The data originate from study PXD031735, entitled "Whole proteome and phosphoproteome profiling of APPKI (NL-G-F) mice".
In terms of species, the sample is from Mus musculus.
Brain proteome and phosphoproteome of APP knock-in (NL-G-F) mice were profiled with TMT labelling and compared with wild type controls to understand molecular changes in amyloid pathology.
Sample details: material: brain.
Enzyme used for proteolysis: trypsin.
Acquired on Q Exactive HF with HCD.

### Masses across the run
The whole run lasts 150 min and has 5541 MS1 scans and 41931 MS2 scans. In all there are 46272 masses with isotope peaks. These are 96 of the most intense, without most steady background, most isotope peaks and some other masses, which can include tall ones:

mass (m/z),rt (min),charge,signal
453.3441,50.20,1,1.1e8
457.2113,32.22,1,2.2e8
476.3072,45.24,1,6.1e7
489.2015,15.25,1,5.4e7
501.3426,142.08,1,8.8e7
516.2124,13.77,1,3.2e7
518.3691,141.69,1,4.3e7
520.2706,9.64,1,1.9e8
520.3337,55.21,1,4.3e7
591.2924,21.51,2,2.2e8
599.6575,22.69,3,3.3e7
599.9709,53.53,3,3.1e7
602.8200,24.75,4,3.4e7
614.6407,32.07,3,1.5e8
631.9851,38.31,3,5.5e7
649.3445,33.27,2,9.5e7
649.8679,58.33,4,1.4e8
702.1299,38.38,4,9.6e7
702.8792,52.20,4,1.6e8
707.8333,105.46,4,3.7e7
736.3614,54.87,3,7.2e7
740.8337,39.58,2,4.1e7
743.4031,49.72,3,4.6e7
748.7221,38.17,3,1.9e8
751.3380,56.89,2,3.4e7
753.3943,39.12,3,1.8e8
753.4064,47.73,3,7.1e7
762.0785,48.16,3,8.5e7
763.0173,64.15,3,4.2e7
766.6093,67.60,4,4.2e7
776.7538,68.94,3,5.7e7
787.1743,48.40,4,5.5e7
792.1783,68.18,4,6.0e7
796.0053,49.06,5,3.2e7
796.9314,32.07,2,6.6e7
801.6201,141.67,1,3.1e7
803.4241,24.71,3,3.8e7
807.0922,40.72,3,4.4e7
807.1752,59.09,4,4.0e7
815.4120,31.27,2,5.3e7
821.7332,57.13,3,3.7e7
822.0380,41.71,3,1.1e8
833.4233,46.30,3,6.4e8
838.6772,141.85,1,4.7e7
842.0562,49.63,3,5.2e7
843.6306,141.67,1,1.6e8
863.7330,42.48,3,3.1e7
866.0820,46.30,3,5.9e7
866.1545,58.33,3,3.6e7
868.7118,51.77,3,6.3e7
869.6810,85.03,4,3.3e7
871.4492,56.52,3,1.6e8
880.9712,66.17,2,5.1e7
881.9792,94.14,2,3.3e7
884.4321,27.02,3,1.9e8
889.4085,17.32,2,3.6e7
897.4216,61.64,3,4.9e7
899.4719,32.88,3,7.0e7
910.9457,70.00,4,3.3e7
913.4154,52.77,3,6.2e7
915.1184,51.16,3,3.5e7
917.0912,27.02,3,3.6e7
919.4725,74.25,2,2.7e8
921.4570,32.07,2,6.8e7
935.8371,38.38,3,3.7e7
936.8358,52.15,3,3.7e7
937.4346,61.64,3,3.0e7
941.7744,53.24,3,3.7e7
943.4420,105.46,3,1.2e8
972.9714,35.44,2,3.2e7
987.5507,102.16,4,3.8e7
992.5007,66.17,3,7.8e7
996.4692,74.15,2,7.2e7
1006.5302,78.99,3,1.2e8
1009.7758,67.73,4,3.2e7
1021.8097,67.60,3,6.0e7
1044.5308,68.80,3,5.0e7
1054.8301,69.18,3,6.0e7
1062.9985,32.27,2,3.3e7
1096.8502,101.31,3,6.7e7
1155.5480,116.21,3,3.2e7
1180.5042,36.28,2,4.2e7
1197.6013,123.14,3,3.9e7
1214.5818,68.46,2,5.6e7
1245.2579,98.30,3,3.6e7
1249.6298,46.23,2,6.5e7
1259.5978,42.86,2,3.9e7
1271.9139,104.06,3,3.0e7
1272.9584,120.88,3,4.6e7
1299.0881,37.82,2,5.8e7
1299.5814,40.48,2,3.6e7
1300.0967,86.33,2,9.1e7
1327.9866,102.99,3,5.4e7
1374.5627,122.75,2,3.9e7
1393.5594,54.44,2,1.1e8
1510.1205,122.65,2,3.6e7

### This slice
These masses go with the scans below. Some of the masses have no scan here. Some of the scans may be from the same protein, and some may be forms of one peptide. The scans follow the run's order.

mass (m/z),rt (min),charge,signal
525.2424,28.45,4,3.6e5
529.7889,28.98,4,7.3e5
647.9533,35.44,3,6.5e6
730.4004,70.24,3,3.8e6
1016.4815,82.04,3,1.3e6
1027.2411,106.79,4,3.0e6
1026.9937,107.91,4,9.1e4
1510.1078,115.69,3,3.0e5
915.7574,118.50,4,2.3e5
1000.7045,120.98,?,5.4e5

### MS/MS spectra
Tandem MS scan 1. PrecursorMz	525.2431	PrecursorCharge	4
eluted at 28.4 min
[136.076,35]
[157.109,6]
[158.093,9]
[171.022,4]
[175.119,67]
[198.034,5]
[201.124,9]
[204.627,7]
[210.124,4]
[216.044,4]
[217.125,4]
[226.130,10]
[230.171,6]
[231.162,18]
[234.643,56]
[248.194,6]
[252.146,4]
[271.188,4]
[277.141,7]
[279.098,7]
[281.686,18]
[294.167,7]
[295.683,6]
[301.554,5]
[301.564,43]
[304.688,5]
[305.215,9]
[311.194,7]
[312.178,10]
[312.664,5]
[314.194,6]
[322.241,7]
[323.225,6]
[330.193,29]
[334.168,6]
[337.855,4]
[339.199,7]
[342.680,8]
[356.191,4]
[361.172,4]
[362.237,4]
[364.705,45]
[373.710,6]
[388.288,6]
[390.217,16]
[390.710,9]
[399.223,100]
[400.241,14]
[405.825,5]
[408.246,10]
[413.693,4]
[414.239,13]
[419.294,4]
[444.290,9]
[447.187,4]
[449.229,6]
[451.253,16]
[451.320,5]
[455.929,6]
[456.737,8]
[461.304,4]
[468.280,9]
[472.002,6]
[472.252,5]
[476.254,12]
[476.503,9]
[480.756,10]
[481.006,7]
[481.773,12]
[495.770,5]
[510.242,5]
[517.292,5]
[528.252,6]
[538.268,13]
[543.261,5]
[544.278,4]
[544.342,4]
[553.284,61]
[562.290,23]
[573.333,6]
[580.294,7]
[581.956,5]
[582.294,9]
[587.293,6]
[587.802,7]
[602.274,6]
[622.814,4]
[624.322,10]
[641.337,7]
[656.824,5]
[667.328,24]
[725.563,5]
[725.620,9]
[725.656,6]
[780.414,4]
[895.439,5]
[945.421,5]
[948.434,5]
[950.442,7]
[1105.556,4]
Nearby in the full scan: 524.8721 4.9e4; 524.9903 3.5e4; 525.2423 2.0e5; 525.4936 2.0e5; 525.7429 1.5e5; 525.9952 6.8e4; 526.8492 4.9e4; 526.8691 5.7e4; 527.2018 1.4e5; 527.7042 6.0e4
Peptide call: (tmtpro)-RES(ph)S(ph)VYDISEHRR (confidence 95%)
Protein: Glutamate receptor ionotropic, NMDA 2B (Grin2b, Q01097)
Peak identities:
m/z 136.076: Y immonium
m/z 157.109: y1-H2O
m/z 158.093: y1-NH3
m/z 175.119: y1
m/z 201.124: internal IS
m/z 226.130: y3-NH3++
m/z 231.162: b1++
m/z 234.643: y3++
m/z 279.098: internal YD
m/z 294.167: internal HR
m/z 295.683: b2++
m/z 305.215: tag ion
m/z 314.194: y2-NH3
m/z 330.193: b3-H3PO4++
m/z 334.168: y5-NH3++
m/z 342.680: y5++
m/z 390.217: y6-H2O++
m/z 390.710: y6-NH3++
m/z 399.223: y6++
m/z 413.693: b4-H3PO4++
m/z 451.253: y3-NH3
m/z 456.737: y7++
m/z 468.280: y3
m/z 510.242: internal SEHR
m/z 538.268: y8++
m/z 573.333: b2-NH3
m/z 580.294: y4-NH3
m/z 587.802: y9++
m/z 602.274: b7-H3PO4++
m/z 667.328: y5-NH3
m/z 780.414: y6-NH3
m/z 895.439: y7-NH3

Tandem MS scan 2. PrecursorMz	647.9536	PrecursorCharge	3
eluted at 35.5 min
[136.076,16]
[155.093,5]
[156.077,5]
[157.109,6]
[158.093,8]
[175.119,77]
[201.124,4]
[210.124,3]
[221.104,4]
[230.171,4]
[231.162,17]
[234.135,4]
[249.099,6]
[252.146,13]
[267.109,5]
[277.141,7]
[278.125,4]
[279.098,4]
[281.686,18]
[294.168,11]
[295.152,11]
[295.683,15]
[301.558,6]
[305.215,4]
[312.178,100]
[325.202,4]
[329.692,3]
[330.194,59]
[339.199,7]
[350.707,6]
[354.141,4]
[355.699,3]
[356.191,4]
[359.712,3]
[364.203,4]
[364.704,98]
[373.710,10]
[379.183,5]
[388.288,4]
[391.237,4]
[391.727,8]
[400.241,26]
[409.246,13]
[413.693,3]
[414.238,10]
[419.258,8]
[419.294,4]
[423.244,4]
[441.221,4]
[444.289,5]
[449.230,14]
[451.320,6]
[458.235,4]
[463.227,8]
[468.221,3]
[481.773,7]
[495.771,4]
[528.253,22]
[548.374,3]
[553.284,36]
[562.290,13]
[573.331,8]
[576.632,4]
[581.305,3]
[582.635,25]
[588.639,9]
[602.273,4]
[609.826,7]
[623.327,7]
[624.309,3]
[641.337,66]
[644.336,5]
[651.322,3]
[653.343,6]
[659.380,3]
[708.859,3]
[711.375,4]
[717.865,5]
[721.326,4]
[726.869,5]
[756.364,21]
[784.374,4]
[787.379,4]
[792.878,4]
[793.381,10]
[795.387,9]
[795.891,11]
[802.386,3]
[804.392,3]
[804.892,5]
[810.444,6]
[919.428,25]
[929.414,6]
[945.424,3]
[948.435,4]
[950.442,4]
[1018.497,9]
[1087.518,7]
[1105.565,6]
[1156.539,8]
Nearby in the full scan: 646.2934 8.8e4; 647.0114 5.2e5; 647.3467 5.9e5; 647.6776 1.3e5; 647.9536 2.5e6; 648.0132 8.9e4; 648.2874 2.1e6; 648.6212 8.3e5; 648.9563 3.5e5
Compared with scan 1, the neutral mass is about 156.10 Da lighter. Recurring here: scan 1's b1++, b2++ and y1. Shifted by that mass: that scan's y3 to 312.178 (y2 here).
Peptide call: (tmtpro)-RES(ph)S(ph)VYDISEHR (confidence 99%)
Protein: Glutamate receptor ionotropic, NMDA 2B (Grin2b, Q01097)
Peak identities:
m/z 136.076: Y immonium
m/z 157.109: y1-H2O
m/z 158.093: y1-NH3
m/z 175.119: y1
m/z 201.124: internal IS
m/z 231.162: b1++
m/z 249.099: internal EH-H2O
m/z 267.109: internal EH
m/z 279.098: internal YD
m/z 294.168: y2-H2O
m/z 295.152: y2-NH3
m/z 295.683: b2++
m/z 305.215: tag ion
m/z 312.178: y2
m/z 330.194: b3-H3PO4++
m/z 354.141: internal SEH
m/z 379.183: b3++
m/z 413.693: b4-H3PO4++
m/z 441.221: y3
m/z 463.227: b5-H3PO4++
m/z 528.253: y4
m/z 573.331: b2-NH3
m/z 602.273: b7-H3PO4++
m/z 623.327: y5-H2O
m/z 624.309: y5-NH3
m/z 641.337: y5
m/z 659.380: b3-H3PO4
m/z 756.364: y6
m/z 919.428: y7
m/z 1018.497: y8
m/z 1087.518: y9-H3PO4

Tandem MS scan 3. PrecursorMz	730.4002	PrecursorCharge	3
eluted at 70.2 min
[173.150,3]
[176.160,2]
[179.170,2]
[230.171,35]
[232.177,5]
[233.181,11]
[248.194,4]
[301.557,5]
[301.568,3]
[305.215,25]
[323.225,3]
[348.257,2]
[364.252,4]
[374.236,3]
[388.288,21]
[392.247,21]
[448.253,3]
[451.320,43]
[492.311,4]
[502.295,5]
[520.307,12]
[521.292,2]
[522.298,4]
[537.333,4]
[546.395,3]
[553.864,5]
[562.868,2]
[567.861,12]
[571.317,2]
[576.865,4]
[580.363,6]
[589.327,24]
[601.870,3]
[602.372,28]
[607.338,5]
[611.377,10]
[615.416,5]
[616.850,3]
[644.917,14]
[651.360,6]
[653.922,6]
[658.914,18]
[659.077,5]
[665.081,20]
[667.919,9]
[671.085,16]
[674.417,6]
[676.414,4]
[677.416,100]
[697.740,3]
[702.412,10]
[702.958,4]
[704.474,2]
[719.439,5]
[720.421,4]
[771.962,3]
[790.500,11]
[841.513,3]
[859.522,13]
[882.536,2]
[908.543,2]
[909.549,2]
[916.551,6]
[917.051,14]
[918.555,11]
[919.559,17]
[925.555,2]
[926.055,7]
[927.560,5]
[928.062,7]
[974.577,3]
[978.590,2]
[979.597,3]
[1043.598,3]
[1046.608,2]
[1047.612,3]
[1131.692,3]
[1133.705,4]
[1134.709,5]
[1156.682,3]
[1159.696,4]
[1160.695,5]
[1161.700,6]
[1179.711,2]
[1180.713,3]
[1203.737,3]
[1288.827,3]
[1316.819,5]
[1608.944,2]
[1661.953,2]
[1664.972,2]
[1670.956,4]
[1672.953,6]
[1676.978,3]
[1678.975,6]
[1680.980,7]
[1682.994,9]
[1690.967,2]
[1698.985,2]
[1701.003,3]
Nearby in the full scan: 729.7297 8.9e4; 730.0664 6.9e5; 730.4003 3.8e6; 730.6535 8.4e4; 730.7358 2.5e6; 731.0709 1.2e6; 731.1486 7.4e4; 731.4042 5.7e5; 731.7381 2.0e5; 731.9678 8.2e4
Peptide call: (tmtpro)-SQS(ph)LK(tmtpro)S(ph)IPEK(tmtpro) (confidence 99%)
Protein: Volume-regulated anion channel subunit LRRC8C (Lrrc8c, Q8R502)
Peak identities:
m/z 305.215: tag ion
m/z 364.252: a1
m/z 392.247: b1
m/z 451.320: y1
m/z 492.311: a2
m/z 502.295: b2-H2O
m/z 520.307: b2
m/z 567.861: b5-H3PO4++
m/z 580.363: y2
m/z 589.327: b3-H3PO4
m/z 616.850: b5++
m/z 651.360: b6-H3PO4++
m/z 677.416: y3
m/z 697.740: prec-H3PO4+++
m/z 702.412: b4-H3PO4
m/z 702.958: y7-H3PO4++
m/z 790.500: y4
m/z 859.522: y5-H3PO4
m/z 1134.709: b5-H3PO4

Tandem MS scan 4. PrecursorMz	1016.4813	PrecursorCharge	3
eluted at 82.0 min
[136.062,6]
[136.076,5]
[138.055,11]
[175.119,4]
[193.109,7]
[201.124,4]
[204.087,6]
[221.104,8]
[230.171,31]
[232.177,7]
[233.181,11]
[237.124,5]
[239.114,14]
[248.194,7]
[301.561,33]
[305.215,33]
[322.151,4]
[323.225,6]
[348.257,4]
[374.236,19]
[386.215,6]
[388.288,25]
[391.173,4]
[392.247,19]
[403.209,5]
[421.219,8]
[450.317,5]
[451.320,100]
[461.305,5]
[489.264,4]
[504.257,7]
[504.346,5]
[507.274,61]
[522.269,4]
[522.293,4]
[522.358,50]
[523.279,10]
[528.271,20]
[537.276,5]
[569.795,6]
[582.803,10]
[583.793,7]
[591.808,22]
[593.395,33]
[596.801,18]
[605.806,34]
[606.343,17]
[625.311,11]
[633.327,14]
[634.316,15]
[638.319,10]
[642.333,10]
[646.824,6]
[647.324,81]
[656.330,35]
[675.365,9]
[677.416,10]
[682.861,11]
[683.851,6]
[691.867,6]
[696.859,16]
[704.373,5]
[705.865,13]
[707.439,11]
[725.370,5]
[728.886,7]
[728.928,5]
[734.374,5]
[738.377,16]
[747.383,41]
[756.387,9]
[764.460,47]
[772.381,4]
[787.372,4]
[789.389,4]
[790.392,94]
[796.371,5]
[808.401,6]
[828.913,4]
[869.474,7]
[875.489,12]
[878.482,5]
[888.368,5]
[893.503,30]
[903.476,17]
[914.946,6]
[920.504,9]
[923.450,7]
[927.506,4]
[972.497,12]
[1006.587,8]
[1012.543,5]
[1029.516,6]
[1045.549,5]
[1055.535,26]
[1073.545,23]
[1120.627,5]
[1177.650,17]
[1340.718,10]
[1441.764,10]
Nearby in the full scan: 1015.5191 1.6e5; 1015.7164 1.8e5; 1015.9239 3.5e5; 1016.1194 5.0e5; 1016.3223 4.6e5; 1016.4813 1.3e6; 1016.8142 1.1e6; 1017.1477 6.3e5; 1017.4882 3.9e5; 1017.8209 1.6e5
Peptide call: (tmtpro)-SDVS(ph)DIS(ph)THTVTYGNIEGNAAK(tmtpro) (confidence 45%); (tmtpro)-SDVS(ph)DIST(ph)HTVTYGNIEGNAAK(tmtpro) (confidence 40%); (tmtpro)-SDVS(ph)DISTHT(ph)VTYGNIEGNAAK(tmtpro) (confidence 15%)
Localization is not certain.
Protein: Glutamate receptor ionotropic, NMDA 2B (Grin2b, Q01097)
Peak identities under the best match:
m/z 136.076: Y immonium
m/z 305.215: tag ion
m/z 392.247: b1
m/z 451.320: y1
m/z 489.264: b2-H2O
m/z 504.346: y2-H2O
m/z 507.274: b2
m/z 522.358: y2
m/z 593.395: y3
m/z 606.343: b3
m/z 675.365: b4-H3PO4
m/z 707.439: y4
m/z 764.460: y5
m/z 790.392: b5-H3PO4
m/z 875.489: y6-H2O
m/z 888.368: b5
m/z 893.503: y6
m/z 903.476: b6-H3PO4
m/z 1006.587: y7
m/z 1120.627: y8
m/z 1177.650: y9
m/z 1340.718: y10
m/z 1441.764: y11

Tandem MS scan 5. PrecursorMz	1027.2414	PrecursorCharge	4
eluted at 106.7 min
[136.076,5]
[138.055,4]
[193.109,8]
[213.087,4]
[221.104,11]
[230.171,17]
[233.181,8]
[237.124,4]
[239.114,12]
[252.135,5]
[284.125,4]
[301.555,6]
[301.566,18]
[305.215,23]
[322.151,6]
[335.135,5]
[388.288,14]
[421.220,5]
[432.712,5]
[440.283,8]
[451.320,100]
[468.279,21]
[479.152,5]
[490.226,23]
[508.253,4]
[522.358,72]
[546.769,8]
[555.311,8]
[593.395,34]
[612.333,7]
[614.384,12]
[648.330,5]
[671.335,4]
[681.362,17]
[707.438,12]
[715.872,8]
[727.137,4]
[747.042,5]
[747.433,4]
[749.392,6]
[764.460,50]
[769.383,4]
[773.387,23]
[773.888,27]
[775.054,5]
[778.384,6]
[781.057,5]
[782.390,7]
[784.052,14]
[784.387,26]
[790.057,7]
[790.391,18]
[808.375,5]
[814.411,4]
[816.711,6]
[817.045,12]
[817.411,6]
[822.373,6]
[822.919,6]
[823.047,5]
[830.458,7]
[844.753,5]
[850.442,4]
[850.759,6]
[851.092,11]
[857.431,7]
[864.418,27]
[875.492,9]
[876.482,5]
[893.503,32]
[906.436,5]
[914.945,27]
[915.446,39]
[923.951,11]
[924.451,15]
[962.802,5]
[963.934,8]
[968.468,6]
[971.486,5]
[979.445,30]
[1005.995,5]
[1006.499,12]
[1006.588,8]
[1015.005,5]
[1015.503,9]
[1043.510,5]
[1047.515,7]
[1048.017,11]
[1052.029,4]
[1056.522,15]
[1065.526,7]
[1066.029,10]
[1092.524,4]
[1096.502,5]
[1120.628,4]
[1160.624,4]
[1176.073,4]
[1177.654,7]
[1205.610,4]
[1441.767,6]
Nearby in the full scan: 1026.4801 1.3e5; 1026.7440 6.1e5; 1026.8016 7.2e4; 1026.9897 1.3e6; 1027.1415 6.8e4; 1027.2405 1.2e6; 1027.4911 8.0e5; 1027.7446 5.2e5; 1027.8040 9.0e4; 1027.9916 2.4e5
Peptide call: (tmtpro)-YSGHDDLIRS(ph)DVSDIS(ph)THTVTYGNIEGNAAK(tmtpro) via the M+2 peak (confidence 35%); (tmtpro)-YSGHDDLIRS(ph)DVS(ph)DISTHTVTYGNIEGNAAK(tmtpro) via the M+2 peak (confidence 25%); (tmtpro)-YSGHDDLIRS(ph)DVSDIST(ph)HTVTYGNIEGNAAK(tmtpro) via the M+2 peak (confidence 20%); (tmtpro)-YSGHDDLIRS(ph)DVSDISTHT(ph)VTYGNIEGNAAK(tmtpro) via the M+2 peak (confidence 15%)
Localization is not certain.
Protein: Glutamate receptor ionotropic, NMDA 2B (Grin2b, Q01097)
Peak identities under the best match:
m/z 136.076: Y immonium
m/z 221.104: internal TH-H2O
m/z 239.114: internal TH
m/z 305.215: tag ion
m/z 335.135: internal YGN
m/z 432.712: b5++
m/z 440.283: a1
m/z 451.320: y1
m/z 468.279: b1
m/z 490.226: b6++
m/z 522.358: y2
m/z 546.769: b7++
m/z 555.311: b2
m/z 593.395: y3
m/z 612.333: b3
m/z 681.362: b9++
m/z 707.438: y4
m/z 715.872: b10-H3PO4++
m/z 747.433: y5-NH3
m/z 749.392: b4
m/z 764.460: y5
m/z 773.387: b11-H3PO4++
m/z 773.888: b11-H3PO4++ isotope
m/z 822.373: b11++
m/z 822.919: b12-H3PO4++
m/z 864.418: b5
m/z 875.492: y6-H2O
m/z 876.482: y6-NH3
m/z 893.503: y6
m/z 923.951: b14-H3PO4++
m/z 924.451: b14-H3PO4++ isotope
m/z 963.934: b14-H2O++
m/z 979.445: b6
m/z 1006.588: y7
m/z 1092.524: b7
m/z 1120.628: y8
m/z 1160.624: y9-NH3
m/z 1177.654: y9
m/z 1205.610: b8
m/z 1441.767: y11

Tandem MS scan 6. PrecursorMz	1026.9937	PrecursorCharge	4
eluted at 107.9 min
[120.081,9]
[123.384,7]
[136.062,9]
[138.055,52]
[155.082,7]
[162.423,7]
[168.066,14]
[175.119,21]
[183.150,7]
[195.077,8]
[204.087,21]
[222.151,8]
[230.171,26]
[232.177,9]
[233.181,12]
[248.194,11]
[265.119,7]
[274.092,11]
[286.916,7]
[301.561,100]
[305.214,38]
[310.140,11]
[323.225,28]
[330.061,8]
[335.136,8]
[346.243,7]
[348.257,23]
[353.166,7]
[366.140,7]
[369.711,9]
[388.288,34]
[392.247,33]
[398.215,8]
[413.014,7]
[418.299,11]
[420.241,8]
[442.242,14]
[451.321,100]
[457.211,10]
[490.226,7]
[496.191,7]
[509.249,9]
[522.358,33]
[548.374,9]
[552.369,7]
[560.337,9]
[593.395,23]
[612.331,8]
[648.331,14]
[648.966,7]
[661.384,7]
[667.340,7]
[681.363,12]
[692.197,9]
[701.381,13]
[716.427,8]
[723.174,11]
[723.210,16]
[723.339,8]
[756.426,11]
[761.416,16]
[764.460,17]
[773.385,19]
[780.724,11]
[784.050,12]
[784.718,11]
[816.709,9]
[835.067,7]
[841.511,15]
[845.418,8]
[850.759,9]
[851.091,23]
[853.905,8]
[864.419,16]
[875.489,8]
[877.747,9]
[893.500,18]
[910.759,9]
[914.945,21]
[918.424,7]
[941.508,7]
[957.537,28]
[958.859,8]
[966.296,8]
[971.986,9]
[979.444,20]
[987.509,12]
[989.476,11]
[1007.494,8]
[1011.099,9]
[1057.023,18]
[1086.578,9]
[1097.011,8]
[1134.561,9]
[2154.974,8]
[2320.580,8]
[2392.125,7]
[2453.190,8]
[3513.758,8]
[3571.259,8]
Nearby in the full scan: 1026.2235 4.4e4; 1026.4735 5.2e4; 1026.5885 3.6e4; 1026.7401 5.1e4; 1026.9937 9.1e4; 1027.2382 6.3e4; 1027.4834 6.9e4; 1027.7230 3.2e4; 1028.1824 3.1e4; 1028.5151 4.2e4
Peptide call: (tmtpro)-YSGHDDLIRS(ph)DVS(ph)DISTHTVTYGNIEGNAAK(tmtpro) via the M+1 peak (confidence 30%); (tmtpro)-YSGHDDLIRS(ph)DVSDIS(ph)THTVTYGNIEGNAAK(tmtpro) via the M+1 peak (confidence 20%); (tmtpro)-YSGHDDLIRS(ph)DVSDISTHTVTY(ph)GNIEGNAAK(tmtpro) via the M+1 peak (confidence 10%); (tmtpro)-YSGHDDLIRS(ph)DVSDIST(ph)HTVTYGNIEGNAAK(tmtpro) via the M+1 peak (confidence 10%)
Localization is not certain.
Protein: Glutamate receptor ionotropic, NMDA 2B (Grin2b, Q01097), if the peptide is right
Peak identities under the best match:
m/z 305.214: tag ion
m/z 451.321: y1
m/z 490.226: b6++
m/z 522.358: y2
m/z 593.395: y3
m/z 612.331: b3
m/z 681.363: b9++
m/z 764.460: y5
m/z 773.385: b11-H3PO4++
m/z 864.419: b5
m/z 875.489: y6-H2O
m/z 893.500: y6
m/z 979.444: b6

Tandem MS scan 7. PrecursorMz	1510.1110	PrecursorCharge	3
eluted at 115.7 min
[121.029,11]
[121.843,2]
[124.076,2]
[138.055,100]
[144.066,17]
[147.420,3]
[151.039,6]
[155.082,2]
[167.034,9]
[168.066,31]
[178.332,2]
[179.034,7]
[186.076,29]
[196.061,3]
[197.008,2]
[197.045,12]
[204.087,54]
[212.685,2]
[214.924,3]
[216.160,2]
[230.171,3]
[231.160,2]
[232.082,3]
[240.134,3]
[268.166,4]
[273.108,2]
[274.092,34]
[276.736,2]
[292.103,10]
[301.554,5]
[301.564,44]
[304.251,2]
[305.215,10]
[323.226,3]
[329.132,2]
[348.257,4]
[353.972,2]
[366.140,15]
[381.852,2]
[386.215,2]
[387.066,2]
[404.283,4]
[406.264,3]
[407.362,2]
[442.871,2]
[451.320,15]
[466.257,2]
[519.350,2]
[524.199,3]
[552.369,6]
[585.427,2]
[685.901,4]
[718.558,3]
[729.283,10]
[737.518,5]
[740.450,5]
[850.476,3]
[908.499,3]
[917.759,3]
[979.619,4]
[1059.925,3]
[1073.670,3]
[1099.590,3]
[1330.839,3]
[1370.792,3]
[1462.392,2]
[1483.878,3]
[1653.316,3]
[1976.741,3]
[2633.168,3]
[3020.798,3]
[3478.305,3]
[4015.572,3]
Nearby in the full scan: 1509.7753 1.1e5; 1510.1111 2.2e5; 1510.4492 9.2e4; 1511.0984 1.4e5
Peptide call: (tmtpro)-K(tmtpro)AGNLYDISEDNS(ph)LQELDQPAAPVAVSSNASTTK(tmtpro) via the M+2 peak (confidence 50%); (tmtpro)-K(tmtpro)AGNLYDISEDNSLQELDQPAAPVAVS(ph)SNASTTK(tmtpro) via the M+2 peak (confidence 10%); (tmtpro)-K(tmtpro)AGNLYDISEDNSLQELDQPAAPVAVSS(ph)NASTTK(tmtpro) via the M+2 peak (confidence 10%); (tmtpro)-K(tmtpro)AGNLYDISEDN(deam)S(ph)LQELDQPAAPVAVSSNASTTK(tmtpro) via the M+1 peak (confidence 5%)
Protein: Glutamate receptor ionotropic, NMDA 2B (Grin2b, Q01097), if the peptide is right
Peak identities under the best match:
m/z 305.215: tag ion
m/z 451.320: y1
m/z 552.369: y2
m/z 685.901: b7++
m/z 737.518: b1
m/z 740.450: y4
m/z 850.476: b10++
m/z 908.499: y6-NH3
m/z 979.619: b4
m/z 1099.590: y8
m/z 1370.792: b7
m/z 1483.878: b8

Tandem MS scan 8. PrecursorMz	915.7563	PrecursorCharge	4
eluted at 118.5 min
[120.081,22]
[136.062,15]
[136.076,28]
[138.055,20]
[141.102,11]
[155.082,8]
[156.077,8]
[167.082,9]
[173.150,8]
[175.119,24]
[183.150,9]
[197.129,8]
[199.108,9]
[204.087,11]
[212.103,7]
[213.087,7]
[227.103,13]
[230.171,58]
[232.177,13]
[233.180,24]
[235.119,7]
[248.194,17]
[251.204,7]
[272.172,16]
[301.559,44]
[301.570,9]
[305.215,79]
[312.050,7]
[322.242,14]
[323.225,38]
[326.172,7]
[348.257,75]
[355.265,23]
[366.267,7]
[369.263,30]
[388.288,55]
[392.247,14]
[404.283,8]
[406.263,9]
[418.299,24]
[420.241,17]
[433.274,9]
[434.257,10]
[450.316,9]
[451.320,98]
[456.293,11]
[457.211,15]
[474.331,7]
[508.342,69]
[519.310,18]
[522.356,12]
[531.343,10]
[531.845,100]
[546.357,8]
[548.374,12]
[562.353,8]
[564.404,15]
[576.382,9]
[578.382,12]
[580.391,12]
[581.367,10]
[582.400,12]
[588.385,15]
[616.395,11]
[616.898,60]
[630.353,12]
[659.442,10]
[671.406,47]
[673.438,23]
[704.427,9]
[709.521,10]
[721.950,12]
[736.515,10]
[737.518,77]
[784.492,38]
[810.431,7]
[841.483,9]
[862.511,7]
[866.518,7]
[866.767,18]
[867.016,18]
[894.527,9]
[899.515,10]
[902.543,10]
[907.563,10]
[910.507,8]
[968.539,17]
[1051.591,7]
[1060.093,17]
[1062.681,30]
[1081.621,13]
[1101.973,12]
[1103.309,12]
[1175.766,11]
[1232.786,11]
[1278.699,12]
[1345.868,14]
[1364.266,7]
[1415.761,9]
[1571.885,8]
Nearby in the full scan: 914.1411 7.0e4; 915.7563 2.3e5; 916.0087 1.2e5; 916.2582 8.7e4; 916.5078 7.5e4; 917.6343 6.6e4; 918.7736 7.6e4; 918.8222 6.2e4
Peptide call: (tmtpro)-K(tmtpro)PLDIGLPSSK(tmtpro)HS(ph)QLS(ph)DLYGK(tmtpro) (confidence 60%); (tmtpro)-K(tmtpro)PLDIGLPS(ph)SK(tmtpro)HSQLS(ph)DLYGK(tmtpro) (confidence 15%); (tmtpro)-K(tmtpro)PLDIGLPSS(ph)K(tmtpro)HSQLS(ph)DLYGK(tmtpro) (confidence 15%)
Localization is not certain.
Protein: Glutamate receptor ionotropic, NMDA 2B (Grin2b, Q01097)
Peak identities under the best match:
m/z 136.076: Y immonium
m/z 305.215: tag ion
m/z 326.172: internal PLD
m/z 369.263: b1++
m/z 451.320: y1
m/z 474.331: b3++
m/z 508.342: y2
m/z 531.845: b4++
m/z 588.385: b5++
m/z 616.898: b6++
m/z 671.406: y3
m/z 673.438: b7++
m/z 704.427: internal PSSK(tmtpro)
m/z 709.521: a1
m/z 737.518: b1
m/z 784.492: y4
m/z 841.483: internal PSSK(tmtpro)H
m/z 899.515: y5
m/z 968.539: y6-H3PO4
m/z 1062.681: b4
m/z 1081.621: y7-H3PO4
m/z 1175.766: b5
m/z 1232.786: b6
m/z 1345.868: b7

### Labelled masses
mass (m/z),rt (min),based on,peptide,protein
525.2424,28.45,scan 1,(tmtpro)-RES(ph)S(ph)VYDISEHRR,Grin2b
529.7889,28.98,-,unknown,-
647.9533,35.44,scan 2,(tmtpro)-RES(ph)S(ph)VYDISEHR,Grin2b
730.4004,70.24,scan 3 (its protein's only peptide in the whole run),(tmtpro)-SQS(ph)LK(tmtpro)S(ph)IPEK(tmtpro),Lrrc8c (rests on one peptide)
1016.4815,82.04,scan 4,(tmtpro)-SDVS(ph)DIS(ph)THTVTYGNIEGNAAK(tmtpro) (site uncertain),Grin2b
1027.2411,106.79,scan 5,(tmtpro)-YSGHDDLIRS(ph)DVSDIS(ph)THTVTYGNIEGNAAK(tmtpro) via the M+2 peak (site uncertain),Grin2b
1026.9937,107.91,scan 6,(tmtpro)-YSGHDDLIRS(ph)DVS(ph)DISTHTVTYGNIEGNAAK(tmtpro) via the M+1 peak (only a guess),"Grin2b, if the peptide is right"
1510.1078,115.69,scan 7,(tmtpro)-K(tmtpro)AGNLYDISEDNS(ph)LQELDQPAAPVAVSSNASTTK(tmtpro) via the M+2 peak (uncertain),"Grin2b, if the peptide is right"
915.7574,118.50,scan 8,(tmtpro)-K(tmtpro)PLDIGLPSSK(tmtpro)HS(ph)QLS(ph)DLYGK(tmtpro) (site uncertain),Grin2b
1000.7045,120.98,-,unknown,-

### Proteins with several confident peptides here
- Scans 1, 2, 4, 5 and 8: 5 peptides of Glutamate receptor ionotropic, NMDA 2B (Grin2b, Q01097). These scans cover residues 927-939, 1021-1041 and 1049-1079 of its 1482 residues. Scans 6 and 7 may belong here too.